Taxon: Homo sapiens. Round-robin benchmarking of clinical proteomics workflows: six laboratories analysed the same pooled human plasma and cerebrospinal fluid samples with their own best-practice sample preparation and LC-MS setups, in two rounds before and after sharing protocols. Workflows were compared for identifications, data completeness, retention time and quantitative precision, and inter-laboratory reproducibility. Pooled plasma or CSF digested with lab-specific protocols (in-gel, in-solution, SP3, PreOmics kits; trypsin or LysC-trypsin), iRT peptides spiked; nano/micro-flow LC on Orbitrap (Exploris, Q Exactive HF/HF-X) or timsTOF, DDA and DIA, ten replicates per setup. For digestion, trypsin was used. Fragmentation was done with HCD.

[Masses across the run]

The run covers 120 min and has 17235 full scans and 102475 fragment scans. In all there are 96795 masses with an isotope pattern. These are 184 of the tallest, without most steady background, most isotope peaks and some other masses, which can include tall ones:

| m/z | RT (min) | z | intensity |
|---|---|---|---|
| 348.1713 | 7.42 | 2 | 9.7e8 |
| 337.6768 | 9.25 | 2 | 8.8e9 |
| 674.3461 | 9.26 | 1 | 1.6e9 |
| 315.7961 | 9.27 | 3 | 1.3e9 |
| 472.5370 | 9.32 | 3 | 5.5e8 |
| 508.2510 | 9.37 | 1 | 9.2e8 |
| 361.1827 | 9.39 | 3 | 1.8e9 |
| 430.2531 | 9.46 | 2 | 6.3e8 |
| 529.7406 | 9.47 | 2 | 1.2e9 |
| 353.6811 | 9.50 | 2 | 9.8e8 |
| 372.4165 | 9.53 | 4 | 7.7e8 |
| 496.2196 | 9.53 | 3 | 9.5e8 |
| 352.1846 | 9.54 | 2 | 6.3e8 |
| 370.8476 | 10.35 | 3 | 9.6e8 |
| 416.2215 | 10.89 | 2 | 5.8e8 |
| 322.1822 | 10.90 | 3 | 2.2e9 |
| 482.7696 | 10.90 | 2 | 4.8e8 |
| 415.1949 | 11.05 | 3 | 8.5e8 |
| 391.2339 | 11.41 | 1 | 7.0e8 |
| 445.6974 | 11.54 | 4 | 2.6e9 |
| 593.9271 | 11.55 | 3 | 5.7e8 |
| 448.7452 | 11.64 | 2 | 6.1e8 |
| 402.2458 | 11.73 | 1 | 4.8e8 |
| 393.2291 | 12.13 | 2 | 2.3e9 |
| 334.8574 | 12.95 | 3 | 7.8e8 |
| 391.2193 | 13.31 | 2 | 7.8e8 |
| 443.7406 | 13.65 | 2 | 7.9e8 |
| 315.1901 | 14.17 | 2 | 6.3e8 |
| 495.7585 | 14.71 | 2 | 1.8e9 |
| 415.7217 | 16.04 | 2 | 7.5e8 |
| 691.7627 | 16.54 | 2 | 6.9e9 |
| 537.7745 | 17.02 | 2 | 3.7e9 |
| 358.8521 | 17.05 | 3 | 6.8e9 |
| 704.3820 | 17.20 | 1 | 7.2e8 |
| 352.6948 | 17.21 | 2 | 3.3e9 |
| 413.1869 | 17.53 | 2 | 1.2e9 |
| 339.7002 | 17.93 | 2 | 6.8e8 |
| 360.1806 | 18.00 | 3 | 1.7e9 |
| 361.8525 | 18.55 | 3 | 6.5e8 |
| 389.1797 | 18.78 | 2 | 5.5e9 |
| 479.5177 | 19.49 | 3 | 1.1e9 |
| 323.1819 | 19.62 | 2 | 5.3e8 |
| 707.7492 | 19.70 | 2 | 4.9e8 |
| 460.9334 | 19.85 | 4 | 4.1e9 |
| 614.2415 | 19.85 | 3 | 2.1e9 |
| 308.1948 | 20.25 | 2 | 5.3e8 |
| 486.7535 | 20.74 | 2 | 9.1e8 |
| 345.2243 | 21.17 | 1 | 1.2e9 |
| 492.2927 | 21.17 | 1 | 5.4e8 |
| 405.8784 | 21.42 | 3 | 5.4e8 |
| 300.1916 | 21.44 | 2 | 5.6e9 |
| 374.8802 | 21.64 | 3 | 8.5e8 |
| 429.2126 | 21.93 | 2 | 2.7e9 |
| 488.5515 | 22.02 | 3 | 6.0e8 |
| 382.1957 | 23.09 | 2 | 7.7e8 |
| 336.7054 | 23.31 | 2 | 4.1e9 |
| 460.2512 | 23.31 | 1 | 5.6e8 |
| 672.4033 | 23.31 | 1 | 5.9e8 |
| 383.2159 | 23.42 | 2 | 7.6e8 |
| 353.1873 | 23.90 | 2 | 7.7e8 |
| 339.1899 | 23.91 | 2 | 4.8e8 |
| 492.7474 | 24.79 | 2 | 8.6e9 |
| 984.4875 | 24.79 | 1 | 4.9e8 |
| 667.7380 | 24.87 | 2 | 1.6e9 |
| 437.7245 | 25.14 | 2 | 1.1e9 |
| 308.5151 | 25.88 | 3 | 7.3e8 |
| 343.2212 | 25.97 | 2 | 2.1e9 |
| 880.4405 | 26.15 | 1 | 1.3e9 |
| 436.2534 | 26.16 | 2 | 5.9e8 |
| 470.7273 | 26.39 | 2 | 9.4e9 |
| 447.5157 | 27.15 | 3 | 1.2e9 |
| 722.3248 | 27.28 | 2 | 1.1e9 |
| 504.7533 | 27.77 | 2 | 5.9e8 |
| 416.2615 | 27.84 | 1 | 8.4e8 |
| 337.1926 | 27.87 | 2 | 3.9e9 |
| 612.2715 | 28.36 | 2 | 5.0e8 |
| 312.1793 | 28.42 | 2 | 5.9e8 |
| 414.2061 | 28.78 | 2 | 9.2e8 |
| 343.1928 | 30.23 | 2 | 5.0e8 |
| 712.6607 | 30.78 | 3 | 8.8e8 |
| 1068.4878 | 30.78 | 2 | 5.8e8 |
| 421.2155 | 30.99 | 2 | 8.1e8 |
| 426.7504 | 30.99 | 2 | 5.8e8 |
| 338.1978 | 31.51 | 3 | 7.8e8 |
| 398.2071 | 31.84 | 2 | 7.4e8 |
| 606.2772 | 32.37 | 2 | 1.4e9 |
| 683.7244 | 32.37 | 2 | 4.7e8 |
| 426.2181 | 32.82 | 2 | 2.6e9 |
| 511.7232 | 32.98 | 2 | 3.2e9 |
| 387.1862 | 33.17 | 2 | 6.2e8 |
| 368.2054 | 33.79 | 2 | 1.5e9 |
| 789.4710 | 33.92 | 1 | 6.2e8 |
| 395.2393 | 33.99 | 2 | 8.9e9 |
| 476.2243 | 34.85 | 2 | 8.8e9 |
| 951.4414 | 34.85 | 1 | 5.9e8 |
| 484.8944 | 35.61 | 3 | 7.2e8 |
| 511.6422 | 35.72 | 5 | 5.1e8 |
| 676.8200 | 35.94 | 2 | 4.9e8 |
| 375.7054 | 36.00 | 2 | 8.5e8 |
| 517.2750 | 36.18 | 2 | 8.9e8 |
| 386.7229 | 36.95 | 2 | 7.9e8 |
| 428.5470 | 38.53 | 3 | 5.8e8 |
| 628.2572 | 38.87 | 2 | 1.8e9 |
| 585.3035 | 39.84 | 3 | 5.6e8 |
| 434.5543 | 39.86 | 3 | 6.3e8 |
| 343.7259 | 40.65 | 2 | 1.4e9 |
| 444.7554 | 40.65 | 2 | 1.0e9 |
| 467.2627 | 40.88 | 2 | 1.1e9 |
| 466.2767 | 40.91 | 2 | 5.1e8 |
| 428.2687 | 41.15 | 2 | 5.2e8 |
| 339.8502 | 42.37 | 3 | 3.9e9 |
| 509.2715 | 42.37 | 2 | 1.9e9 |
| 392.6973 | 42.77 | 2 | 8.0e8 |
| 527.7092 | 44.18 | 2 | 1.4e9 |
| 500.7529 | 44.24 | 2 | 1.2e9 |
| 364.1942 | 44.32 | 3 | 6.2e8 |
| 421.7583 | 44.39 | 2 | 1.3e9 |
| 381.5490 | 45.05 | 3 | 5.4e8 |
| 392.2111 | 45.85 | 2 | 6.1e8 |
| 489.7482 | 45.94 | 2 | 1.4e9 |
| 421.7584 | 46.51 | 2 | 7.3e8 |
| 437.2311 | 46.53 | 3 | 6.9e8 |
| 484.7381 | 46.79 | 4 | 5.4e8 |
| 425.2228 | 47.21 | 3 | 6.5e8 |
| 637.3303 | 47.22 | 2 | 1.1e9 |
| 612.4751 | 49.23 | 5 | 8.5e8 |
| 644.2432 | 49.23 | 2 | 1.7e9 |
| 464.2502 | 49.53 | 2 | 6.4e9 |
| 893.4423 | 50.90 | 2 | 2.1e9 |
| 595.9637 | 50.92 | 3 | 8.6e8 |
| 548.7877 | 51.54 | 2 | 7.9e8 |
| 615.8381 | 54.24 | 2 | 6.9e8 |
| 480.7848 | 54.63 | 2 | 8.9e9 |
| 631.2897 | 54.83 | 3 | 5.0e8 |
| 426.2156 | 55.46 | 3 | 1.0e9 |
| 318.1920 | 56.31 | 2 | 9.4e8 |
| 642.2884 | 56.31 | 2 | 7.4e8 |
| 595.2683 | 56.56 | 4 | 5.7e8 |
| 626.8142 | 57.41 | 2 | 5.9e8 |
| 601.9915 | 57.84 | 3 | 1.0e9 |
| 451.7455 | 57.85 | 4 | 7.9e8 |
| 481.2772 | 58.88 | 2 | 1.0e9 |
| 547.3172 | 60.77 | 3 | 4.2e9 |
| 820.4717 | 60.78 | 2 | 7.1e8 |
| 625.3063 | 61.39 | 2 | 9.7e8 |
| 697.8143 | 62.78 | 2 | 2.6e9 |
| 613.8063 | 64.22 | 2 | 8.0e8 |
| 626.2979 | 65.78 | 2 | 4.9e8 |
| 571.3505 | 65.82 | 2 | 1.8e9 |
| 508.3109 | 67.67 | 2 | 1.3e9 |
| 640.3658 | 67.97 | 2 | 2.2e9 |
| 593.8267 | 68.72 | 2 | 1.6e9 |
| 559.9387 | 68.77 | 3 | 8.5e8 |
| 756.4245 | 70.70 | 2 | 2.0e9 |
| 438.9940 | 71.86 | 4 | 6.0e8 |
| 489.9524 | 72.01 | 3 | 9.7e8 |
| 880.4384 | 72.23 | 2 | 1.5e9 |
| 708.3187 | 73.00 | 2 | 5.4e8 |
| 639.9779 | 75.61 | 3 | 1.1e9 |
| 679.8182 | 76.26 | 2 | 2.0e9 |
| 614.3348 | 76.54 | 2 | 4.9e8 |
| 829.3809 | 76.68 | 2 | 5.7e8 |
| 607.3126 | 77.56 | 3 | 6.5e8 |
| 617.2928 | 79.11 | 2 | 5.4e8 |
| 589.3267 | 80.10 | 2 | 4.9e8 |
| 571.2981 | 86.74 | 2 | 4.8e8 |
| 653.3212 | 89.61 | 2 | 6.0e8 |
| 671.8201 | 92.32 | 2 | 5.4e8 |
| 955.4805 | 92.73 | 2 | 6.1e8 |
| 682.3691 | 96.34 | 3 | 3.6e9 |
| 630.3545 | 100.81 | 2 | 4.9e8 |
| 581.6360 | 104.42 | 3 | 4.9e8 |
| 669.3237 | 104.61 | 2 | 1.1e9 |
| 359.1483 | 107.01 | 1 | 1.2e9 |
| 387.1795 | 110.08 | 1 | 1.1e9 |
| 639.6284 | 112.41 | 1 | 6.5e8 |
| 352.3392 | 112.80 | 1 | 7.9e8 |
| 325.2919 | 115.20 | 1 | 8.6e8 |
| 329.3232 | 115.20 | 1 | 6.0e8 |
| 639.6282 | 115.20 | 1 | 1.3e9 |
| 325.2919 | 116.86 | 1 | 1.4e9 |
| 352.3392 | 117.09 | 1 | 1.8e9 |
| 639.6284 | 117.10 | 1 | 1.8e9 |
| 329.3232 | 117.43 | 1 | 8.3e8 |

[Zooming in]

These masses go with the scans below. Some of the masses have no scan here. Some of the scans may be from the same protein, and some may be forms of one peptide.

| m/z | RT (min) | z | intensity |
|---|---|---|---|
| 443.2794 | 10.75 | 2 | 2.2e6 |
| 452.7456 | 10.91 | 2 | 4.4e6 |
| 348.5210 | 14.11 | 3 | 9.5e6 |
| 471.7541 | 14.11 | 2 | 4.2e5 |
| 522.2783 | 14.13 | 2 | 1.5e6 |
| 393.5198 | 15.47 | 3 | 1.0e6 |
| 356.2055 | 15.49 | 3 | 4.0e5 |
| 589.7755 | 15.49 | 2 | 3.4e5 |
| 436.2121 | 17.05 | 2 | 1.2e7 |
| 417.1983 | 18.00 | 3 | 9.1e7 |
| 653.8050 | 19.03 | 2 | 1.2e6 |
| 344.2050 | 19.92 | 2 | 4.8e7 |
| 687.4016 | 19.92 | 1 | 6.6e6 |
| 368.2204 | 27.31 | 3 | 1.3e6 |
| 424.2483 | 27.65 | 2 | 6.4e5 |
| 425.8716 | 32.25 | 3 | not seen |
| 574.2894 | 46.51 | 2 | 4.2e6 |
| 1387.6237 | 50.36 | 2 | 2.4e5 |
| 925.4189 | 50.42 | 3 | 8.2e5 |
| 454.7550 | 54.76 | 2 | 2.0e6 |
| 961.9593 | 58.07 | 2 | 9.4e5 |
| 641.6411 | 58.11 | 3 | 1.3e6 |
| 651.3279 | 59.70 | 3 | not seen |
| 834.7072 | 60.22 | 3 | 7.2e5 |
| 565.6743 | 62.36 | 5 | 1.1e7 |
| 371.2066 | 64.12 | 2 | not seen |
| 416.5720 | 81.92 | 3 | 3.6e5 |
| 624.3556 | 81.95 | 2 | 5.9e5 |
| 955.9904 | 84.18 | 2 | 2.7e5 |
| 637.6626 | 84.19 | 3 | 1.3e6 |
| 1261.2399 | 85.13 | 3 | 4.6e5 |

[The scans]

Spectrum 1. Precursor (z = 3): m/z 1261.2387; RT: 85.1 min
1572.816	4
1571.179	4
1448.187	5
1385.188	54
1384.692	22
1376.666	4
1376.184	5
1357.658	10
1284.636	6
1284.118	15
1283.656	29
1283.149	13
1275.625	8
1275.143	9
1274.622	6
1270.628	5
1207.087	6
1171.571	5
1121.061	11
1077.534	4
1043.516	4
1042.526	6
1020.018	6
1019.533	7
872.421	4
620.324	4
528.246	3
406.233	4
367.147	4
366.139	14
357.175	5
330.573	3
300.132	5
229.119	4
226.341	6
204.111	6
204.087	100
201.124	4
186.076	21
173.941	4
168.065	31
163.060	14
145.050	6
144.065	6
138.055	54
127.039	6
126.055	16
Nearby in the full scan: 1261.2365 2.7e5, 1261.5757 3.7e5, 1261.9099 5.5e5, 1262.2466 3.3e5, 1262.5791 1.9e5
Suggested sequence: DLQGNPIAN[+1216.4229]ATISVEGIDHDVTSAK [0.90]
Protein: Carboxypeptidase E (CPE, P16870)
Peaks accounted for: 138.055 (HexNAc fragment), 144.065 (HexNAc fragment), 168.065 (HexNAc-2H2O), 186.076 (HexNAc-H2O), 201.124 (a2), 204.087 (HexNAc), 229.119 (b2), 300.132 (QGN internal), 357.175 (b3), 366.139 (HexHexNAc), 406.233 (y4), 528.246 (b5), 620.324 (y6), 872.421 (y8), 1019.533 (y20++), 1042.526 (y10), 1077.534 (b11-H2O), 1171.571 (y11), 1270.628 (y12), 1283.149 (Y0++), 1283.656 (Y0++ M+1), 1357.658 (y13), 1384.692 (Y1++), 1385.188 (Y1++ M+1)

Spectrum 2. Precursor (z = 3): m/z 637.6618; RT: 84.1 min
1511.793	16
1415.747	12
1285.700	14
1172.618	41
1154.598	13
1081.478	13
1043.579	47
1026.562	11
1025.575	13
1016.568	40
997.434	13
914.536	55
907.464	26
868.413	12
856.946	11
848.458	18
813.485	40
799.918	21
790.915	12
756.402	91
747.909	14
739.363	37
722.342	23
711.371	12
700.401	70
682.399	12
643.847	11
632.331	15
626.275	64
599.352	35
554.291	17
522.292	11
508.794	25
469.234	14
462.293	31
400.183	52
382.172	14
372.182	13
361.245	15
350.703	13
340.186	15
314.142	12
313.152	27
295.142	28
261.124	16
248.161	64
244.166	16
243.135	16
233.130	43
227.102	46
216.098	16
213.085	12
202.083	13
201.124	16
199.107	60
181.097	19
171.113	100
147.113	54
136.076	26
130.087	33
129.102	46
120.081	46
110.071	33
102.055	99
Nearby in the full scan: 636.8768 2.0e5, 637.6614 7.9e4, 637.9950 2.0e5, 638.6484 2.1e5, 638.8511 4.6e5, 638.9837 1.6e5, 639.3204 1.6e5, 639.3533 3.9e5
Suggested sequence: PTNSPELEETLTHTITK [0.99]
Protein: Kininogen-1 (KNG1, P01042)
Peaks accounted for: 102.055 (imm. E), 110.071 (imm. H), 129.102 (y1-H2O), 130.087 (y1-NH3), 147.113 (y1), 171.113 (a2), 181.097 (b2-H2O), 199.107 (b2), 202.083 (NS internal), 216.098 (TN internal), 227.102 (PE internal), 243.135 (EL internal), 248.161 (y2), 295.142 (b3-H2O), 313.152 (b3), 340.186 (PEL internal), 350.703 (y6++), 361.245 (y3), 382.172 (b4-H2O), 400.183 (b4), 462.293 (y4), 522.292 (y9++), 599.352 (y5), 626.275 (b6), 700.401 (y6), 711.371 (a7), 722.342 (b7-NH3), 739.363 (b7), 756.402 (y13++), 790.915 (y14-H2O++), 799.918 (y14++), 813.485 (y7), 856.946 (y15++), 868.413 (b8), 907.464 (y16++), 914.536 (y8), 1043.579 (y9), 1081.478 (b10-NH3), 1154.598 (y10-H2O), 1172.618 (y10), 1285.700 (y11), 1511.793 (y13)

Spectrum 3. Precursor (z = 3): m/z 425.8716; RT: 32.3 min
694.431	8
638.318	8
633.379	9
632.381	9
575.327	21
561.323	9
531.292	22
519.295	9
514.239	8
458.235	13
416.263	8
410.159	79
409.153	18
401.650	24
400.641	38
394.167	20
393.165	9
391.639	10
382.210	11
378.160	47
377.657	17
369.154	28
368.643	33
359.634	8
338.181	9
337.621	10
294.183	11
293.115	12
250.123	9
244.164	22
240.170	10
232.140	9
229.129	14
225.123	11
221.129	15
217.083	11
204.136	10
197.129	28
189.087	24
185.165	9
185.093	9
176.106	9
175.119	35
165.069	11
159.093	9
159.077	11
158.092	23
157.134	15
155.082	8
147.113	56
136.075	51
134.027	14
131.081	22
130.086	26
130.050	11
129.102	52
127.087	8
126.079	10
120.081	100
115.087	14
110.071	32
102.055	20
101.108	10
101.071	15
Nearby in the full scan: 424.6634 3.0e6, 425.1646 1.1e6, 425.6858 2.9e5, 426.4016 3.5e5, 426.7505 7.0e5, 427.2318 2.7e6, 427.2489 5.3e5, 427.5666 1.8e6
Suggested sequence: no confident match

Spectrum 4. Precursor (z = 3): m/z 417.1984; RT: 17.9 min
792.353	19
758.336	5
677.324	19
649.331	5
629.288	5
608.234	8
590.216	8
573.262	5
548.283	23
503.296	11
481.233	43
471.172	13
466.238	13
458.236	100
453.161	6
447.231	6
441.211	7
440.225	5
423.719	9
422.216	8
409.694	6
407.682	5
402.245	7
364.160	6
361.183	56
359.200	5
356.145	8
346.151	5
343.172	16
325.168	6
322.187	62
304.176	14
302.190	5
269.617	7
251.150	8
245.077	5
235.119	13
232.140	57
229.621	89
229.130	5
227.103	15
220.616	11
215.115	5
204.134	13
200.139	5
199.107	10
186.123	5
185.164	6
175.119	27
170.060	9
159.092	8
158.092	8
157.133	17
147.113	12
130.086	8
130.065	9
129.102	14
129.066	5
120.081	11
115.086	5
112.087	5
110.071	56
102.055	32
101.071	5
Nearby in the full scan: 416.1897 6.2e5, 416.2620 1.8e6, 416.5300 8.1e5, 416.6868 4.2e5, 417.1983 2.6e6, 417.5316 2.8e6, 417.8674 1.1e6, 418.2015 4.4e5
Suggested sequence: ALHPEEDPEGR [0.99]
Protein: Brevican core protein (BCAN, Q96GW7)
Peaks accounted for: 102.055 (imm. E), 110.071 (imm. H), 112.087 (imm. R-NH3), 157.133 (a2), 158.092 (y1-NH3), 175.119 (y1), 199.107 (PE-CO internal), 215.115 (y2-NH3), 220.616 (y4-H2O++), 227.103 (PE internal), 229.621 (y4++), 232.140 (y2), 235.119 (HP internal), 245.077 (ED internal), 251.150 (LH internal), 304.176 (b3-H2O), 322.187 (b3), 343.172 (y3-H2O), 346.151 (HPE-H2O internal), 356.145 (PEE internal), 361.183 (y3), 364.160 (HPE internal), 440.225 (y4-H2O), 441.211 (y4-NH3), 458.236 (y4), 471.172 (PEED internal), 548.283 (b5), 573.262 (y5), 649.331 (a6), 677.324 (b6), 792.353 (b7)

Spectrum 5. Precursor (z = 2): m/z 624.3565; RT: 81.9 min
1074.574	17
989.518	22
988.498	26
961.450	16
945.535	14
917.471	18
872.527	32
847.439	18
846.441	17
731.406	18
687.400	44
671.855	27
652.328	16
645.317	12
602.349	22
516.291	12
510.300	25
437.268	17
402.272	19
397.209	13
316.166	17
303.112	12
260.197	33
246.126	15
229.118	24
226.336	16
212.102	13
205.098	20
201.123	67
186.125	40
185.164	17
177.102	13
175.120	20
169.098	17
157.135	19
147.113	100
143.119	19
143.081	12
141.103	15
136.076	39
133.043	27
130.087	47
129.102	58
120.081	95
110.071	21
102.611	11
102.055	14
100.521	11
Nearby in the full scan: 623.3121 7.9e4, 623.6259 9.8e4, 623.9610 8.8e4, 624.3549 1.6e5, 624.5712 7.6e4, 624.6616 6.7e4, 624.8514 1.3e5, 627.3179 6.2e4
Suggested sequence: DLFK[+57.0215]AVDAALK [0.90]
Protein: Kininogen-1 (KNG1, P01042)
Peaks accounted for: 120.081 (imm. F), 129.102 (y1-H2O), 130.087 (y1-NH3), 143.081 (AA internal), 147.113 (y1), 201.123 (a2), 229.118 (b2), 260.197 (y2), 402.272 (y4), 510.300 (y9++), 687.400 (y7), 731.406 (b6), 846.441 (b7), 847.439 (b7 M+1), 872.527 (y8), 917.471 (b8), 988.498 (b9)

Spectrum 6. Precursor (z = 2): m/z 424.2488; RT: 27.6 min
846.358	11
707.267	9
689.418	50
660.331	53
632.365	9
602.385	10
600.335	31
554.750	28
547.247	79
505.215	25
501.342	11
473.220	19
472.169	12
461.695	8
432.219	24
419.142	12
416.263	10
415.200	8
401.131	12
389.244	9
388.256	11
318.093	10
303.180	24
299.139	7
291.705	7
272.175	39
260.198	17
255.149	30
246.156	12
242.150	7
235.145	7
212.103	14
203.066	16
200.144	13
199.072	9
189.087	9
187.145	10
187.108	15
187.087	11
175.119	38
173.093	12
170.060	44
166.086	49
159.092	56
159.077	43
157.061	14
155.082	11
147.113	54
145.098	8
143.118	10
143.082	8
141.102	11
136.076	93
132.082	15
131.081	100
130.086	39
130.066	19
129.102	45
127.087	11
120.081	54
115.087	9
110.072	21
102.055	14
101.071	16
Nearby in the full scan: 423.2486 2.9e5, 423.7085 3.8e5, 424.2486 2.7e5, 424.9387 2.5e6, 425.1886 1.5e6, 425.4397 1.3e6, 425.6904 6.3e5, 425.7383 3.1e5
Suggested sequence: SASTIQLK [0.95]
Protein: Zinc transporter ZIP12 (SLC39A12, Q504Y0)
Peaks accounted for: 101.071 (imm. Q), 129.102 (y1-H2O), 130.086 (y1-NH3), 131.081 (a2), 147.113 (y1), 159.077 (b2), 260.198 (y2), 388.256 (y3), 501.342 (y4), 602.385 (y5), 689.418 (y6)

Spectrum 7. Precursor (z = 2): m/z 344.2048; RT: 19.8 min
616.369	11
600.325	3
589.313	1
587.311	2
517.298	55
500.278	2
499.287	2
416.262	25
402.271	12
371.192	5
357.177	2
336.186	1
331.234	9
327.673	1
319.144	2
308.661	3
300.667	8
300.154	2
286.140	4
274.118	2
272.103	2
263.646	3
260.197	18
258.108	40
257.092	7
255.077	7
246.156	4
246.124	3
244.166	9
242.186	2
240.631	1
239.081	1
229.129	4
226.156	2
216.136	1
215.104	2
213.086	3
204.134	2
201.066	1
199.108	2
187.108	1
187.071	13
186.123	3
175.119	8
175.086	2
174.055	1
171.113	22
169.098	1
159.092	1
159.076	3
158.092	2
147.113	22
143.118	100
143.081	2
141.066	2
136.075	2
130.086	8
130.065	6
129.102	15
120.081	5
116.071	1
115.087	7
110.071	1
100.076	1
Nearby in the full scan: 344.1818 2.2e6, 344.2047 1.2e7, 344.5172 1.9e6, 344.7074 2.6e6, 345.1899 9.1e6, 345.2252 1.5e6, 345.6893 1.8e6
Against scan 5, this peptide measures about 560.30 Da lighter. The peaks in common include scan 5's y1, y2 and y4. Shifted by that mass: that scan's b7 to 286.140 (b3 here), b8 to 357.177 (b4 here).
Suggested sequence: AVDAALK [0.99]
Protein: Kininogen-1 (KNG1, P01042)
Peaks accounted for: 115.087 (AA-CO internal), 129.102 (y1-H2O), 130.086 (y1-NH3), 143.081 (AA internal), 143.118 (a2), 147.113 (y1), 159.076 (DA-CO internal), 171.113 (b2), 187.071 (DA internal), 187.108 (VD-CO internal), 215.104 (VD internal), 242.186 (y2-H2O), 258.108 (DAA internal), 260.197 (y2), 286.140 (b3), 331.234 (y3), 357.177 (b4), 371.192 (DAAL internal), 402.271 (y4), 499.287 (y5-H2O), 517.298 (y5), 616.369 (y6)

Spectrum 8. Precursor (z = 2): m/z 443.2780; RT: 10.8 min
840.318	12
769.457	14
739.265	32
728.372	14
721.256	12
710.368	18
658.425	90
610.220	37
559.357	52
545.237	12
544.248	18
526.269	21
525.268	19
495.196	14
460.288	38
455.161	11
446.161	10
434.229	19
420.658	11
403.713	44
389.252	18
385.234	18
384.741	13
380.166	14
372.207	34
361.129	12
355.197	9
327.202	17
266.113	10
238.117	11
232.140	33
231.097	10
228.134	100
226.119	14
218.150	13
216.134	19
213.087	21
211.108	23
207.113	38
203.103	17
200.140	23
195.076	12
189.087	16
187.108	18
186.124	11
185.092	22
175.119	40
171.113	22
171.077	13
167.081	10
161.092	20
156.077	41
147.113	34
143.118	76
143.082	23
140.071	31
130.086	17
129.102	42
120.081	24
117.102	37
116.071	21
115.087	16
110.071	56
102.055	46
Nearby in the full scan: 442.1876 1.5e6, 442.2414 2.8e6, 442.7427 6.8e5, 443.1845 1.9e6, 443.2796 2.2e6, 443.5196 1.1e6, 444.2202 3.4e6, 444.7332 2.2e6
Suggested sequence: VQVVAGK[+57.0215]K [0.75]
Protein: Kininogen-1 (KNG1, P01042), if the peptide is right
Peaks accounted for: 129.102 (y1-H2O), 130.086 (y1-NH3), 147.113 (y1), 200.140 (a2), 211.108 (b2-NH3), 228.134 (b2), 327.202 (b3), 385.234 (y7-NH3++), 389.252 (y3), 460.288 (y4), 559.357 (y5), 658.425 (y6), 769.457 (y7-NH3)

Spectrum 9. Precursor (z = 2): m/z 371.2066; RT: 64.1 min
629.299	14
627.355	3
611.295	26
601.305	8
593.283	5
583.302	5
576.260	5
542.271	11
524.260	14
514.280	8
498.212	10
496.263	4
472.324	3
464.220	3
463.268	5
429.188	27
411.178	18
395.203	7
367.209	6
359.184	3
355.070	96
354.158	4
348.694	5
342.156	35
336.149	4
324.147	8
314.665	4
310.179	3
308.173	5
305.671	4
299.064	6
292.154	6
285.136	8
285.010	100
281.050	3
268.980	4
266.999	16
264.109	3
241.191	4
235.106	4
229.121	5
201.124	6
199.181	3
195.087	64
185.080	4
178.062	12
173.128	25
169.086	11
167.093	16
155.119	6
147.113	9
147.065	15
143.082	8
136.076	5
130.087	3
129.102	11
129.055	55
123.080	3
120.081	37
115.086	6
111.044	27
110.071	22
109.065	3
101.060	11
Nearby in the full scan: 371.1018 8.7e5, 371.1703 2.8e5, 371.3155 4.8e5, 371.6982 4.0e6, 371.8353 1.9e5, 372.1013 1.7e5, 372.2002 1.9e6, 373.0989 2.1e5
Suggested sequence: no confident match

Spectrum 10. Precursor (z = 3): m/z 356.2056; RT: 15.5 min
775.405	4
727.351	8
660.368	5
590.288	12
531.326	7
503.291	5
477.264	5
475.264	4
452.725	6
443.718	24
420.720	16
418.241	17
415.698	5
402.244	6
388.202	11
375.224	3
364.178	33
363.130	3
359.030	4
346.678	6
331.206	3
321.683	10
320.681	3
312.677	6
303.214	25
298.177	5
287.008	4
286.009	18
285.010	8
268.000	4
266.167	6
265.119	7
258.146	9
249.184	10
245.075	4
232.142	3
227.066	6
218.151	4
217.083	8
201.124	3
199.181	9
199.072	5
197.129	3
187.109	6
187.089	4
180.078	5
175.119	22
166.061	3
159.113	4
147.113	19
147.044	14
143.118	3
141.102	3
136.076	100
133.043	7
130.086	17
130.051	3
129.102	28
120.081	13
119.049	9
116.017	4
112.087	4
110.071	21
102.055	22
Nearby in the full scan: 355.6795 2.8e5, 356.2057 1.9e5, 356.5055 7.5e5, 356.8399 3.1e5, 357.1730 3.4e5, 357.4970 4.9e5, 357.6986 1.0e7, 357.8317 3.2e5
Suggested sequence: LLLHDK[+57.0215]DR [0.50] or LLLHD[+57.0215]KDR [0.15]
These differ only in where the modification sits.
Protein: Seizure 6-like protein (SEZ6L, Q9BYH1), if the peptide is right
Fragments explained for the leading candidate: 110.071 (imm. H), 112.087 (imm. R-NH3), 175.119 (y1), 199.181 (a2), 364.178 (y5++), 420.720 (y6++), 475.264 (y3), 477.264 (y7++), 590.288 (y4), 727.351 (y5)

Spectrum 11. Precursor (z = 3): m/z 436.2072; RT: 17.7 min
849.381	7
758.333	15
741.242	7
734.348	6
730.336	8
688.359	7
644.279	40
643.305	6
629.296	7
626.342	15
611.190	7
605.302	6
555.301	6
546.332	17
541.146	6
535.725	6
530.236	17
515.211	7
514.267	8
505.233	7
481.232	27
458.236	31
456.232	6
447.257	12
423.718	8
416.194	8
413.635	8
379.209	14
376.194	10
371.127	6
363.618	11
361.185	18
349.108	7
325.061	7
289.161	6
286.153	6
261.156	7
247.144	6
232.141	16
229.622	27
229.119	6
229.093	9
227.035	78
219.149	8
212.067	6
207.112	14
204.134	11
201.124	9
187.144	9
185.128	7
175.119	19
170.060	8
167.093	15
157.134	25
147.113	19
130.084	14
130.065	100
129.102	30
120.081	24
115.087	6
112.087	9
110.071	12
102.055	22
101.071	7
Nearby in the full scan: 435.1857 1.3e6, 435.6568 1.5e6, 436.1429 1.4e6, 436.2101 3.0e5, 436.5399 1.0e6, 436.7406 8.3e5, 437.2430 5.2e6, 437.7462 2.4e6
Compared with scan 4, the neutral mass is about 57.03 Da heavier. Shared peaks include that scan's y1, y2, y3, y4 and y4++. Moved by the same mass: scan 4's b3 to 379.209, b5 to 605.302, b6 to 734.348, b7 to 849.381.
Suggested sequence: ALH[+57.0215]PEEDPEGR [0.70]
Protein: Brevican core protein (BCAN, Q96GW7), if the peptide is right
Peaks accounted for: 102.055 (imm. E), 110.071 (imm. H), 112.087 (imm. R-NH3), 157.134 (a2), 175.119 (y1), 185.128 (b2), 229.622 (y4++), 232.141 (y2), 361.185 (y3), 379.209 (b3), 458.236 (y4), 605.302 (b5), 734.348 (b6), 849.381 (b7)

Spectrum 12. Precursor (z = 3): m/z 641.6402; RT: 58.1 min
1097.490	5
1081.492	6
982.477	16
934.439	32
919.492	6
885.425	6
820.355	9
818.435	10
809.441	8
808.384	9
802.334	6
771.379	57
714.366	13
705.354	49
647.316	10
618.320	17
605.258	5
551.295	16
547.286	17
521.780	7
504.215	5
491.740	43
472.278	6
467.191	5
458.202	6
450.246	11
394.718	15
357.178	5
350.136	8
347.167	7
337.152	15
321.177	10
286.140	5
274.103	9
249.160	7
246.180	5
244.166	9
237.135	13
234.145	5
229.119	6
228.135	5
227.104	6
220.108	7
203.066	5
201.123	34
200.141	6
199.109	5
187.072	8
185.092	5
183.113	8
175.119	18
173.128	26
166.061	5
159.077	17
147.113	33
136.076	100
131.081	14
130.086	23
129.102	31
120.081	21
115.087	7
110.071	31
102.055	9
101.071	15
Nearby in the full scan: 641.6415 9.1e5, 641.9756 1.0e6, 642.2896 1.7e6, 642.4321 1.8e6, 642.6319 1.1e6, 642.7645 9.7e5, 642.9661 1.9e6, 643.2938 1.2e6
Suggested sequence: DIQM[+15.9949]TQTPSSLSASLGDR [0.99]
Peaks accounted for: 101.071 (imm. Q), 175.119 (y1), 201.123 (a2), 229.119 (b2), 347.167 (y3), 357.178 (b3), 504.215 (b4), 547.286 (y5), 605.258 (b5), 618.320 (y6), 705.354 (y7), 818.435 (y8)
Looks chimeric with: EGYYGYTGAFR, 2+, precursor 642.29. Ions: 187.072 (b2), 350.136 (b3), 450.246 (y4), 551.295 (y5), 771.379 (y7), 934.439 (y8)

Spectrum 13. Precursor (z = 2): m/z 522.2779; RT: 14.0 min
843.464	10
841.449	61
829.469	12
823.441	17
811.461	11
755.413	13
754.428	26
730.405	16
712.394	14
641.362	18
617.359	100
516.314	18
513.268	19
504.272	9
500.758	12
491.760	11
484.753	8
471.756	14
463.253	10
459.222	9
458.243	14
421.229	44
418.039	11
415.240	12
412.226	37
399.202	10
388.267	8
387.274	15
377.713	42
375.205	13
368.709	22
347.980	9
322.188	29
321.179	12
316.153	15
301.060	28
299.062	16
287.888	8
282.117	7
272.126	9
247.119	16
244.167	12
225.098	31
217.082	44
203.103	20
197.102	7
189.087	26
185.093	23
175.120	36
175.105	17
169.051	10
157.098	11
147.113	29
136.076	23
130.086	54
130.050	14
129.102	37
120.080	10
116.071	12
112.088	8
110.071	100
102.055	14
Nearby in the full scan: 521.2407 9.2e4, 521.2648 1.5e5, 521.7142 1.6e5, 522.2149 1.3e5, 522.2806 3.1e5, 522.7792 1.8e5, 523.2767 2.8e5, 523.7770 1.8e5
Suggested sequence: TTSHTELVR [0.99]
Protein: Seizure 6-like protein (SEZ6L, Q9BYH1)
Peaks accounted for: 102.055 (imm. E), 110.071 (imm. H), 112.088 (imm. R-NH3), 175.105 (a2), 175.120 (y1), 185.093 (b2-H2O), 189.087 (TS internal), 197.102 (SH-CO internal), 203.103 (b2), 225.098 (SH internal), 272.126 (b3-H2O), 368.709 (y6-H2O++), 377.713 (y6++), 387.274 (y3), 412.226 (y7-H2O++), 421.229 (y7++), 471.756 (y8++), 513.268 (p-H2O++), 516.314 (y4), 617.359 (y5), 754.428 (y6), 823.441 (y7-H2O), 841.449 (y7)

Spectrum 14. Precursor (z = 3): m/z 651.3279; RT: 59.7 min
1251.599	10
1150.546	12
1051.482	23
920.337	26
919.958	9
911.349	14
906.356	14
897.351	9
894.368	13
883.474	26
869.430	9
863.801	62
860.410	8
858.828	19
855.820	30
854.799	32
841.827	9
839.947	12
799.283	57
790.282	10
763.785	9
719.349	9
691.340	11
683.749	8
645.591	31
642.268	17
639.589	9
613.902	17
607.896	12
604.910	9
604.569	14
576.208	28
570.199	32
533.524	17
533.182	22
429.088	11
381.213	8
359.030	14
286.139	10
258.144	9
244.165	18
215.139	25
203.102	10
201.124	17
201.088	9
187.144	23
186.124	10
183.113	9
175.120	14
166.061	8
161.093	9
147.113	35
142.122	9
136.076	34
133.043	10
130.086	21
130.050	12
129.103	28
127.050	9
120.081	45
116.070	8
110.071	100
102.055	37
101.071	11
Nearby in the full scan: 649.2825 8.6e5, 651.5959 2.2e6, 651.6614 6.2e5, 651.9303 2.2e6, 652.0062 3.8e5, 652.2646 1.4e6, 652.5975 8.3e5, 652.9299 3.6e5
Suggested sequence: ITEATK[+57.0215]TVGSDTFYSFK [0.65] or ITE[+57.0215]ATKTVGSDTFYSFK [0.05]
These differ only in where the modification sits.
Protein: Kininogen-1 (KNG1, P01042), if the peptide is right
Fragments explained for the leading candidate: 102.055 (imm. E), 120.081 (imm. F), 129.103 (y1-H2O), 130.086 (y1-NH3), 136.076 (imm. Y), 147.113 (y1), 187.144 (a2), 215.139 (b2), 258.144 (TVG internal), 381.213 (y3), 691.340 (y5), 860.410 (y15-H2O++), 869.430 (y15++), 883.474 (b8-H2O), 919.958 (y16++), 1051.482 (y9), 1150.546 (y10), 1251.599 (y11)

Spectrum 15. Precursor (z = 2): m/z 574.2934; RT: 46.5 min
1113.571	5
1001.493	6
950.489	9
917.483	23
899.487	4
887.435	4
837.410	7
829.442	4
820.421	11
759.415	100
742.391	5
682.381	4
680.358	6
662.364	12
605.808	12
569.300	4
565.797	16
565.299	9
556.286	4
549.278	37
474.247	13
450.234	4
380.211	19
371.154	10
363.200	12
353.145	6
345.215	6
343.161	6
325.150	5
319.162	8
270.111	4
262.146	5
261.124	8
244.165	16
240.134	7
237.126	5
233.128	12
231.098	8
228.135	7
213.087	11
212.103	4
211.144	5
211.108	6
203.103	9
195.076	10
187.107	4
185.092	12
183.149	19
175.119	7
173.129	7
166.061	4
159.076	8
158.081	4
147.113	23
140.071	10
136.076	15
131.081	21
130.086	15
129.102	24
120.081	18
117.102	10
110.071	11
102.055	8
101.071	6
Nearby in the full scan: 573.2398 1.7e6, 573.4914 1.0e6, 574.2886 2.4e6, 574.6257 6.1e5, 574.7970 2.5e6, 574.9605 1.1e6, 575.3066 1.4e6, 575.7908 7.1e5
Suggested sequence: ETGTPIWTSR [0.99]
Protein: Seizure 6-like protein (SEZ6L, Q9BYH1)
Peaks accounted for: 102.055 (a1), 175.119 (y1), 203.103 (a2), 213.087 (b2-H2O), 231.098 (b2), 270.111 (b3-H2O), 363.200 (y3), 371.154 (b4-H2O), 380.211 (y6++), 549.278 (y4), 662.364 (y5), 742.391 (y6-NH3), 759.415 (y6), 917.483 (y8)

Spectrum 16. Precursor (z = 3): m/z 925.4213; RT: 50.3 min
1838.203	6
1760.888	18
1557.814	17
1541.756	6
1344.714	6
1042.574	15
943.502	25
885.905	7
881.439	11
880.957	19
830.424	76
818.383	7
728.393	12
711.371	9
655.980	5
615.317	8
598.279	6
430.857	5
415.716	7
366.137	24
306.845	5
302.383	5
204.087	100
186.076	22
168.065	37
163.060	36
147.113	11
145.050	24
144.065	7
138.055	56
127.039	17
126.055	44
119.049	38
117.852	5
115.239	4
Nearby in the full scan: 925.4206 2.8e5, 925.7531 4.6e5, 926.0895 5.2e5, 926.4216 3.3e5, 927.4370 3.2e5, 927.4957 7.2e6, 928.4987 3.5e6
Suggested sequence: VN[+1216.4229]SSQVLPVDSGEVK [0.90]
Protein: Neurexin-1 (NRXN1, Q9ULB1)
Peaks accounted for: 138.055 (HexNAc fragment), 144.065 (HexNAc fragment), 147.113 (y1), 168.065 (HexNAc-2H2O), 186.076 (HexNAc-H2O), 204.087 (HexNAc), 366.137 (HexHexNAc), 415.716 (y8++), 598.279 (b6-NH3), 615.317 (b6), 711.371 (b7-NH3), 728.393 (b7), 830.424 (y8), 880.957 (Y1++), 943.502 (y9), 1042.574 (y10), 1344.714 (y13), 1557.814 (Y0), 1760.888 (Y1)

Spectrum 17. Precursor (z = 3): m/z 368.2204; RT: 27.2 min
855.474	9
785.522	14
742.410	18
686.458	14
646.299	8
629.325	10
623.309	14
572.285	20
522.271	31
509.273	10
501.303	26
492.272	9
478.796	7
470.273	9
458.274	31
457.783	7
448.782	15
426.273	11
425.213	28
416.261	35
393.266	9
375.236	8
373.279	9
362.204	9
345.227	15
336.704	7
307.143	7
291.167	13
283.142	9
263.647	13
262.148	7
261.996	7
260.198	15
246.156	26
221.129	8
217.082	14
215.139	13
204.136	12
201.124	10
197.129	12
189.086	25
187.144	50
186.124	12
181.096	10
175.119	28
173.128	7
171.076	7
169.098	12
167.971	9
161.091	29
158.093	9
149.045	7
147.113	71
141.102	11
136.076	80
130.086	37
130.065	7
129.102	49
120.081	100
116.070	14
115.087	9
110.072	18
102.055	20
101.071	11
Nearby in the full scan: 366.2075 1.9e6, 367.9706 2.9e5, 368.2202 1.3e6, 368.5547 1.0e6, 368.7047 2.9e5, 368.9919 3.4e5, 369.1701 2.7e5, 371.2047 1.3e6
Suggested sequence: TSEVK[+57.0215]QLIK [0.75]
Protein: Fibrinogen gamma chain (FGG, P02679), if the peptide is right
Peaks accounted for: 101.071 (imm. Q), 102.055 (imm. E), 129.102 (y1-H2O), 130.086 (y1-NH3), 147.113 (y1), 161.091 (a2), 171.076 (b2-H2O), 187.144 (y3++), 189.086 (b2), 260.198 (y2), 373.279 (y3), 393.266 (y6++), 448.782 (y7-H2O++), 457.783 (y7++), 501.303 (y8++), 686.458 (y5), 785.522 (y6)

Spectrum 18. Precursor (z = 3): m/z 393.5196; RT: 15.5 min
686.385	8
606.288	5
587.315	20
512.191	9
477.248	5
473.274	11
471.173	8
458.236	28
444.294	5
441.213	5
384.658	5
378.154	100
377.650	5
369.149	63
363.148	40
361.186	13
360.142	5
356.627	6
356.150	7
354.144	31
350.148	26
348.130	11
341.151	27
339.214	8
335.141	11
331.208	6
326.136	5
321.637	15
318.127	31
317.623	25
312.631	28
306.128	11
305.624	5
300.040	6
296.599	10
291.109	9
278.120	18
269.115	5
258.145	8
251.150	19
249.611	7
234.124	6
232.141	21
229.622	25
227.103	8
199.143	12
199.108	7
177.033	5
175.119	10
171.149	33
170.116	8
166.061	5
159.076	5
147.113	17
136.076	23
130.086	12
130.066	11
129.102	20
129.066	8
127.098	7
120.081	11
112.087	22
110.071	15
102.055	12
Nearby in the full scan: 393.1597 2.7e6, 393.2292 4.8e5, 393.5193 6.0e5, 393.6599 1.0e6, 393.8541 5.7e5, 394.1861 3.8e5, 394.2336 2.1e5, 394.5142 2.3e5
Against scan 4, the neutral mass is about 71.04 Da lighter. Shared peaks include scan 4's y1, y2, y3, y4 and y4++. Shifted by that mass: that scan's b3 to 251.150 (b2 here), b5 to 477.248 (b4 here), b6 to 606.288 (b5 here).
Suggested sequence: LHPEEDPEGR [0.99]
Protein: Brevican core protein (BCAN, Q96GW7)
Peaks accounted for: 102.055 (imm. E), 110.071 (imm. H), 112.087 (imm. R-NH3), 175.119 (y1), 229.622 (y4++), 232.141 (y2), 251.150 (b2), 361.186 (y3), 441.213 (y4-NH3), 458.236 (y4), 477.248 (b4), 606.288 (b5)

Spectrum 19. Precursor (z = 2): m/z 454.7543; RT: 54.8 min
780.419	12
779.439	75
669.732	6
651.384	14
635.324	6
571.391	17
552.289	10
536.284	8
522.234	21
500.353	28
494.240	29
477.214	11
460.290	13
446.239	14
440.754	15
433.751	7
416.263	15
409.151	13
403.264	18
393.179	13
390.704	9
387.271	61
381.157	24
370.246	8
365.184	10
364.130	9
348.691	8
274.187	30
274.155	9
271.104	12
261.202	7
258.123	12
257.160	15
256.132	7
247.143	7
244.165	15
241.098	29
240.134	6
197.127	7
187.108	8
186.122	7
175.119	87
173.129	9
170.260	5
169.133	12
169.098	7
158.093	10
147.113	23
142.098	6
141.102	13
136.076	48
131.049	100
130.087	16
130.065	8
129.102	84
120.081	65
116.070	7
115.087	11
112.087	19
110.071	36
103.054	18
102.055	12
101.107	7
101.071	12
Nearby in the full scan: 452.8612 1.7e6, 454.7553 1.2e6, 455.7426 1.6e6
Suggested sequence: KFMDLVR [0.90]
Protein: Transcription factor E2F6 (E2F6, O75461)
Peaks accounted for: 101.107 (a1), 112.087 (imm. R-NH3), 120.081 (imm. F), 158.093 (y1-NH3), 175.119 (y1), 257.160 (y2-NH3), 274.187 (y2), 370.246 (y3-NH3), 387.271 (y3), 390.704 (y6++), 446.239 (p-NH3++), 494.240 (a4), 522.234 (b4), 635.324 (b5), 780.419 (y6)

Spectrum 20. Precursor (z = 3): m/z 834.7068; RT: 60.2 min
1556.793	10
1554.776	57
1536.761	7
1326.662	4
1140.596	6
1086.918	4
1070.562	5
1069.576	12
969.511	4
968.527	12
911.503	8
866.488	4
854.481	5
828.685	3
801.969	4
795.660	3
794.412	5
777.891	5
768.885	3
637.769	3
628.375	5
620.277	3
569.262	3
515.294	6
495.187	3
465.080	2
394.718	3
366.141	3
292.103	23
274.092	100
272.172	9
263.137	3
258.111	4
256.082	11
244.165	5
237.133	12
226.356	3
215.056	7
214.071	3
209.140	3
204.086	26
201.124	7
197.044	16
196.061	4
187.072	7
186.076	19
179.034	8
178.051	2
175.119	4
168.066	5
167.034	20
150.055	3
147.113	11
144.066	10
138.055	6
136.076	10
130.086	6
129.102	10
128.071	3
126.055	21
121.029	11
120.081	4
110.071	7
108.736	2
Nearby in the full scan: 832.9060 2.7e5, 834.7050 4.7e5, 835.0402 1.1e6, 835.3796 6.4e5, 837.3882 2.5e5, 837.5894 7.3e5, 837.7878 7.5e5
Suggested sequence: EVGEATGGPELSGVPR with O-linked sugar of composition HexNAc1Hex1NeuAc2 (+947.323 Da) (unlocalised) [0.90]
Protein: Brevican core protein (BCAN, Q96GW7)
Peaks accounted for: 138.055 (HexNAc fragment), 144.066 (HexNAc fragment), 168.066 (HexNAc-2H2O), 175.119 (y1), 186.076 (HexNAc-H2O), 187.072 (GE internal), 201.124 (a2), 204.086 (HexNAc), 258.111 (GEA internal), 272.172 (y2), 274.092 (NeuAc-H2O), 292.103 (NeuAc), 366.141 (HexHexNAc), 515.294 (y5), 569.262 (b6-H2O), 628.375 (y6), 777.891 (Y0++), 854.481 (y8), 911.503 (y9), 968.527 (y10), 1069.576 (y11), 1140.596 (y12), 1326.662 (y14), 1554.776 (Y0)

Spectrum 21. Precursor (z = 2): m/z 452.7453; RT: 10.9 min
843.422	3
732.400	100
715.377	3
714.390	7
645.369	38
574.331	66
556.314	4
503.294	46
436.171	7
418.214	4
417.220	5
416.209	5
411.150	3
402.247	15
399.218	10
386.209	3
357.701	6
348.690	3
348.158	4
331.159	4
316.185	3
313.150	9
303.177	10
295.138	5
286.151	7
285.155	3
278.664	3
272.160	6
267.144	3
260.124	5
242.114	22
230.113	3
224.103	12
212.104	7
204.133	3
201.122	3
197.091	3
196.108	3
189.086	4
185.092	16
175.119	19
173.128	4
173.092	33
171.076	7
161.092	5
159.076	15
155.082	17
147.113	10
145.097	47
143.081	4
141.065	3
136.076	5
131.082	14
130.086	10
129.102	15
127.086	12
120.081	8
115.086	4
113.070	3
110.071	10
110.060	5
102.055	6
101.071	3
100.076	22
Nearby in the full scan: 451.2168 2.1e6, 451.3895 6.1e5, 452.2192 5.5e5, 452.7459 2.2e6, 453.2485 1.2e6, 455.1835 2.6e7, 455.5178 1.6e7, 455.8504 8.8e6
Suggested sequence: ATSAATVQR [0.99]
Protein: Seizure 6-like protein (SEZ6L, Q9BYH1)
Peaks accounted for: 101.071 (imm. Q), 115.086 (AA-CO internal), 131.082 (SA-CO internal), 141.065 (SA-H2O internal), 143.081 (AA internal), 145.097 (a2), 155.082 (b2-H2O), 159.076 (SA internal), 161.092 (TS-CO internal), 171.076 (TS-H2O internal), 173.092 (b2), 173.128 (TV-CO internal), 175.119 (y1), 189.086 (TS internal), 201.122 (TV internal), 212.104 (SAA-H2O internal), 230.113 (SAA internal), 242.114 (b3-H2O), 260.124 (b3), 272.160 (ATV internal), 278.664 (y5-H2O++), 286.151 (y2-NH3), 303.177 (y2), 313.150 (b4-H2O), 331.159 (b4), 357.701 (y7-H2O++), 402.247 (y3), 503.294 (y4), 556.314 (y5-H2O), 574.331 (y5), 645.369 (y6), 714.390 (y7-H2O), 715.377 (y7-NH3), 732.400 (y7)

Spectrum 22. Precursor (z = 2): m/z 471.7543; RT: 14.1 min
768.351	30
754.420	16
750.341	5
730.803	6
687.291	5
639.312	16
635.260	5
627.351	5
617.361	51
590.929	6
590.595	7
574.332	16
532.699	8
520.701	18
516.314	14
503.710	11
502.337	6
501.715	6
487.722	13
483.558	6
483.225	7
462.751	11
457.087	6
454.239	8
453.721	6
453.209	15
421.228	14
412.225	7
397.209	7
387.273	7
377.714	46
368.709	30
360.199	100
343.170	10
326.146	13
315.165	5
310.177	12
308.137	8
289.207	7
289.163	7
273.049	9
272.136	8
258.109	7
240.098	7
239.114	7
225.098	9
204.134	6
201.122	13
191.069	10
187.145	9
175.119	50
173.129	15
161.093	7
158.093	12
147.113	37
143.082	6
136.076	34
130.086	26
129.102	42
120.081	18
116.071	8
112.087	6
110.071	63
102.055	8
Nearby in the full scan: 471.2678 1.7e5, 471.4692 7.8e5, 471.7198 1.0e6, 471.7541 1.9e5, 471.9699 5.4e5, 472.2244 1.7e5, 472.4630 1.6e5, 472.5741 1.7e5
Relative to scan 13, this peptide measures about 101.05 Da lighter. The two peak together, so the shorter may have broken off the longer in the ion source. Recurring here: that scan's y1, y3, y4, y5, y6, y6++ and y7++.
Suggested sequence: TSHTELVR [0.99]
Protein: Seizure 6-like protein (SEZ6L, Q9BYH1)
Peaks accounted for: 102.055 (imm. E), 110.071 (imm. H), 112.087 (imm. R-NH3), 158.093 (y1-NH3), 161.093 (a2), 175.119 (y1), 308.137 (b3-H2O), 326.146 (b3), 368.709 (y6-H2O++), 377.714 (y6++), 387.273 (y3), 412.225 (y7-H2O++), 421.228 (y7++), 462.751 (p-H2O++), 516.314 (y4), 617.361 (y5), 754.420 (y6)

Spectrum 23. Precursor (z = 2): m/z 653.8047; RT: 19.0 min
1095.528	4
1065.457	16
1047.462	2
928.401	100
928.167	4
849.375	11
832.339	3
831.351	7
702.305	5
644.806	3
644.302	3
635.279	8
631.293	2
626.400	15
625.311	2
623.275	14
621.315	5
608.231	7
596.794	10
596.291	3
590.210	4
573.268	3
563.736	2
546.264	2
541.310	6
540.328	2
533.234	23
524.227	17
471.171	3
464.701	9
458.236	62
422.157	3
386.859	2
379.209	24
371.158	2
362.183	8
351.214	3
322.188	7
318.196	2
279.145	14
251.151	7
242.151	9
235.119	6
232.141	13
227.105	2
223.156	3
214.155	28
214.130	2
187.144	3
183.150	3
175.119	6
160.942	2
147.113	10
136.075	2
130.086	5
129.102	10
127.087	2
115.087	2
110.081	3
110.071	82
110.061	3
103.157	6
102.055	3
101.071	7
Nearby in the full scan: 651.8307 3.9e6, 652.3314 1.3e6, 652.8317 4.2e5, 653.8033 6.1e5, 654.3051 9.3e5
Against scan 4, this peptide measures about 57.02 Da heavier. The peaks in common include scan 4's y1, y2, y4 and y5. Shifted by that mass: that scan's b3 to 379.209, b7 to 849.375.
Suggested sequence: [+57.0215]-ALHPEEDPEGR [0.65]
Protein: Brevican core protein (BCAN, Q96GW7), if the peptide is right
Peaks accounted for: 101.071 (a1), 102.055 (imm. E), 110.071 (imm. H), 175.119 (y1), 214.130 (y2-H2O), 214.155 (a2), 223.156 (LH-CO internal), 227.105 (PE internal), 232.141 (y2), 235.119 (HP internal), 242.151 (b2), 251.151 (LH internal), 351.214 (a3), 379.209 (b3), 458.236 (y4), 464.701 (y8++), 471.171 (PEED internal), 524.227 (y9-H2O++), 533.234 (y9++), 573.268 (y5), 644.806 (p-H2O++), 702.305 (y6), 831.351 (y7), 849.375 (b7), 928.401 (y8), 1065.457 (y9)

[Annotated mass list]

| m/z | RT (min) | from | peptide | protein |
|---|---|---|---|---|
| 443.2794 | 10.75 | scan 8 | VQVVAGK[+57.0215]K (uncertain) | KNG1, if the peptide is right |
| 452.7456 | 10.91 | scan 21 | ATSAATVQR | SEZ6L |
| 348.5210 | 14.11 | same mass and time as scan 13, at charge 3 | TTSHTELVR | SEZ6L |
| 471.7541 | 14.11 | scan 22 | TSHTELVR | SEZ6L |
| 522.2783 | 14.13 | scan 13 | TTSHTELVR | SEZ6L |
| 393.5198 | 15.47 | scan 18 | LHPEEDPEGR | BCAN |
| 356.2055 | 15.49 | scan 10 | LLLHDK[+57.0215]DR (uncertain) | SEZ6L, if the peptide is right |
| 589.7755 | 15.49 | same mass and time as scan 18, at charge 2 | LHPEEDPEGR | BCAN |
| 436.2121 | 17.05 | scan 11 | ALH[+57.0215]PEEDPEGR (uncertain) | BCAN, if the peptide is right |
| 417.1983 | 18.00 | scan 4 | ALHPEEDPEGR | BCAN |
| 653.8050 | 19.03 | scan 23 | [+57.0215]-ALHPEEDPEGR (uncertain) | BCAN, if the peptide is right |
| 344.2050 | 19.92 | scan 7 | AVDAALK | KNG1 |
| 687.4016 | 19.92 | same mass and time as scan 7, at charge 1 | AVDAALK | KNG1 |
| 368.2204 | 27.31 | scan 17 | TSEVK[+57.0215]QLIK (uncertain) | FGG, if the peptide is right |
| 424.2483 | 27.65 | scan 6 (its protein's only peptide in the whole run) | SASTIQLK | SLC39A12 (rests on one peptide) |
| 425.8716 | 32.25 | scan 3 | unknown | - |
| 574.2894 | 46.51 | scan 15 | ETGTPIWTSR | SEZ6L |
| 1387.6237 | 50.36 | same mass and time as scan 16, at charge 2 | VN[+1216.4229]SSQVLPVDSGEVK | NRXN1 |
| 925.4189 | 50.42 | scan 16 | VN[+1216.4229]SSQVLPVDSGEVK | NRXN1 |
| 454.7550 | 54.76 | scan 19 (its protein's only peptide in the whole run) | KFMDLVR | E2F6 (rests on one peptide) |
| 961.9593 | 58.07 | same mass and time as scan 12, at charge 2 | DIQM[+15.9949]TQTPSSLSASLGDR | - |
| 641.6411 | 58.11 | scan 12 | DIQM[+15.9949]TQTPSSLSASLGDR | - |
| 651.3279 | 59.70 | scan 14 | ITEATK[+57.0215]TVGSDTFYSFK (uncertain) | KNG1, if the peptide is right |
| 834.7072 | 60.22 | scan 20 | EVGEATGGPELSGVPR, carrying O-linked sugar of composition HexNAc1Hex1NeuAc2 (+947.323 Da) at an undetermined site | BCAN |
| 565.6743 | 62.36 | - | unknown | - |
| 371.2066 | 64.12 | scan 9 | unknown | - |
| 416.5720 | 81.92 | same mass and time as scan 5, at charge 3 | DLFK[+57.0215]AVDAALK | KNG1 |
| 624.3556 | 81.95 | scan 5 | DLFK[+57.0215]AVDAALK | KNG1 |
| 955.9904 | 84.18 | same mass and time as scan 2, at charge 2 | PTNSPELEETLTHTITK | KNG1 |
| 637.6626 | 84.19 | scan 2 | PTNSPELEETLTHTITK | KNG1 |
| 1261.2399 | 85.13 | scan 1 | DLQGNPIAN[+1216.4229]ATISVEGIDHDVTSAK | CPE |

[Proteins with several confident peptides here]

- Scans 2, 5 and 7: 3 peptides of Kininogen-1 (KNG1, P01042). These scans cover residues 32-42 and 272-288 of its 644 residues. Scans 8 and 14 may belong here too.
- Scans 4, 18 and 20: 3 peptides of Brevican core protein (BCAN, Q96GW7). These scans cover residues 564-579 and 879-889 of its 911 residues. Scans 11 and 23 may belong here too.
- Scans 13, 15, 21 and 22: 4 peptides of Seizure 6-like protein (SEZ6L, Q9BYH1). These scans cover residues 136-144, 757-765 and 852-861 of its 1024 residues. Scan 10 may belong here too.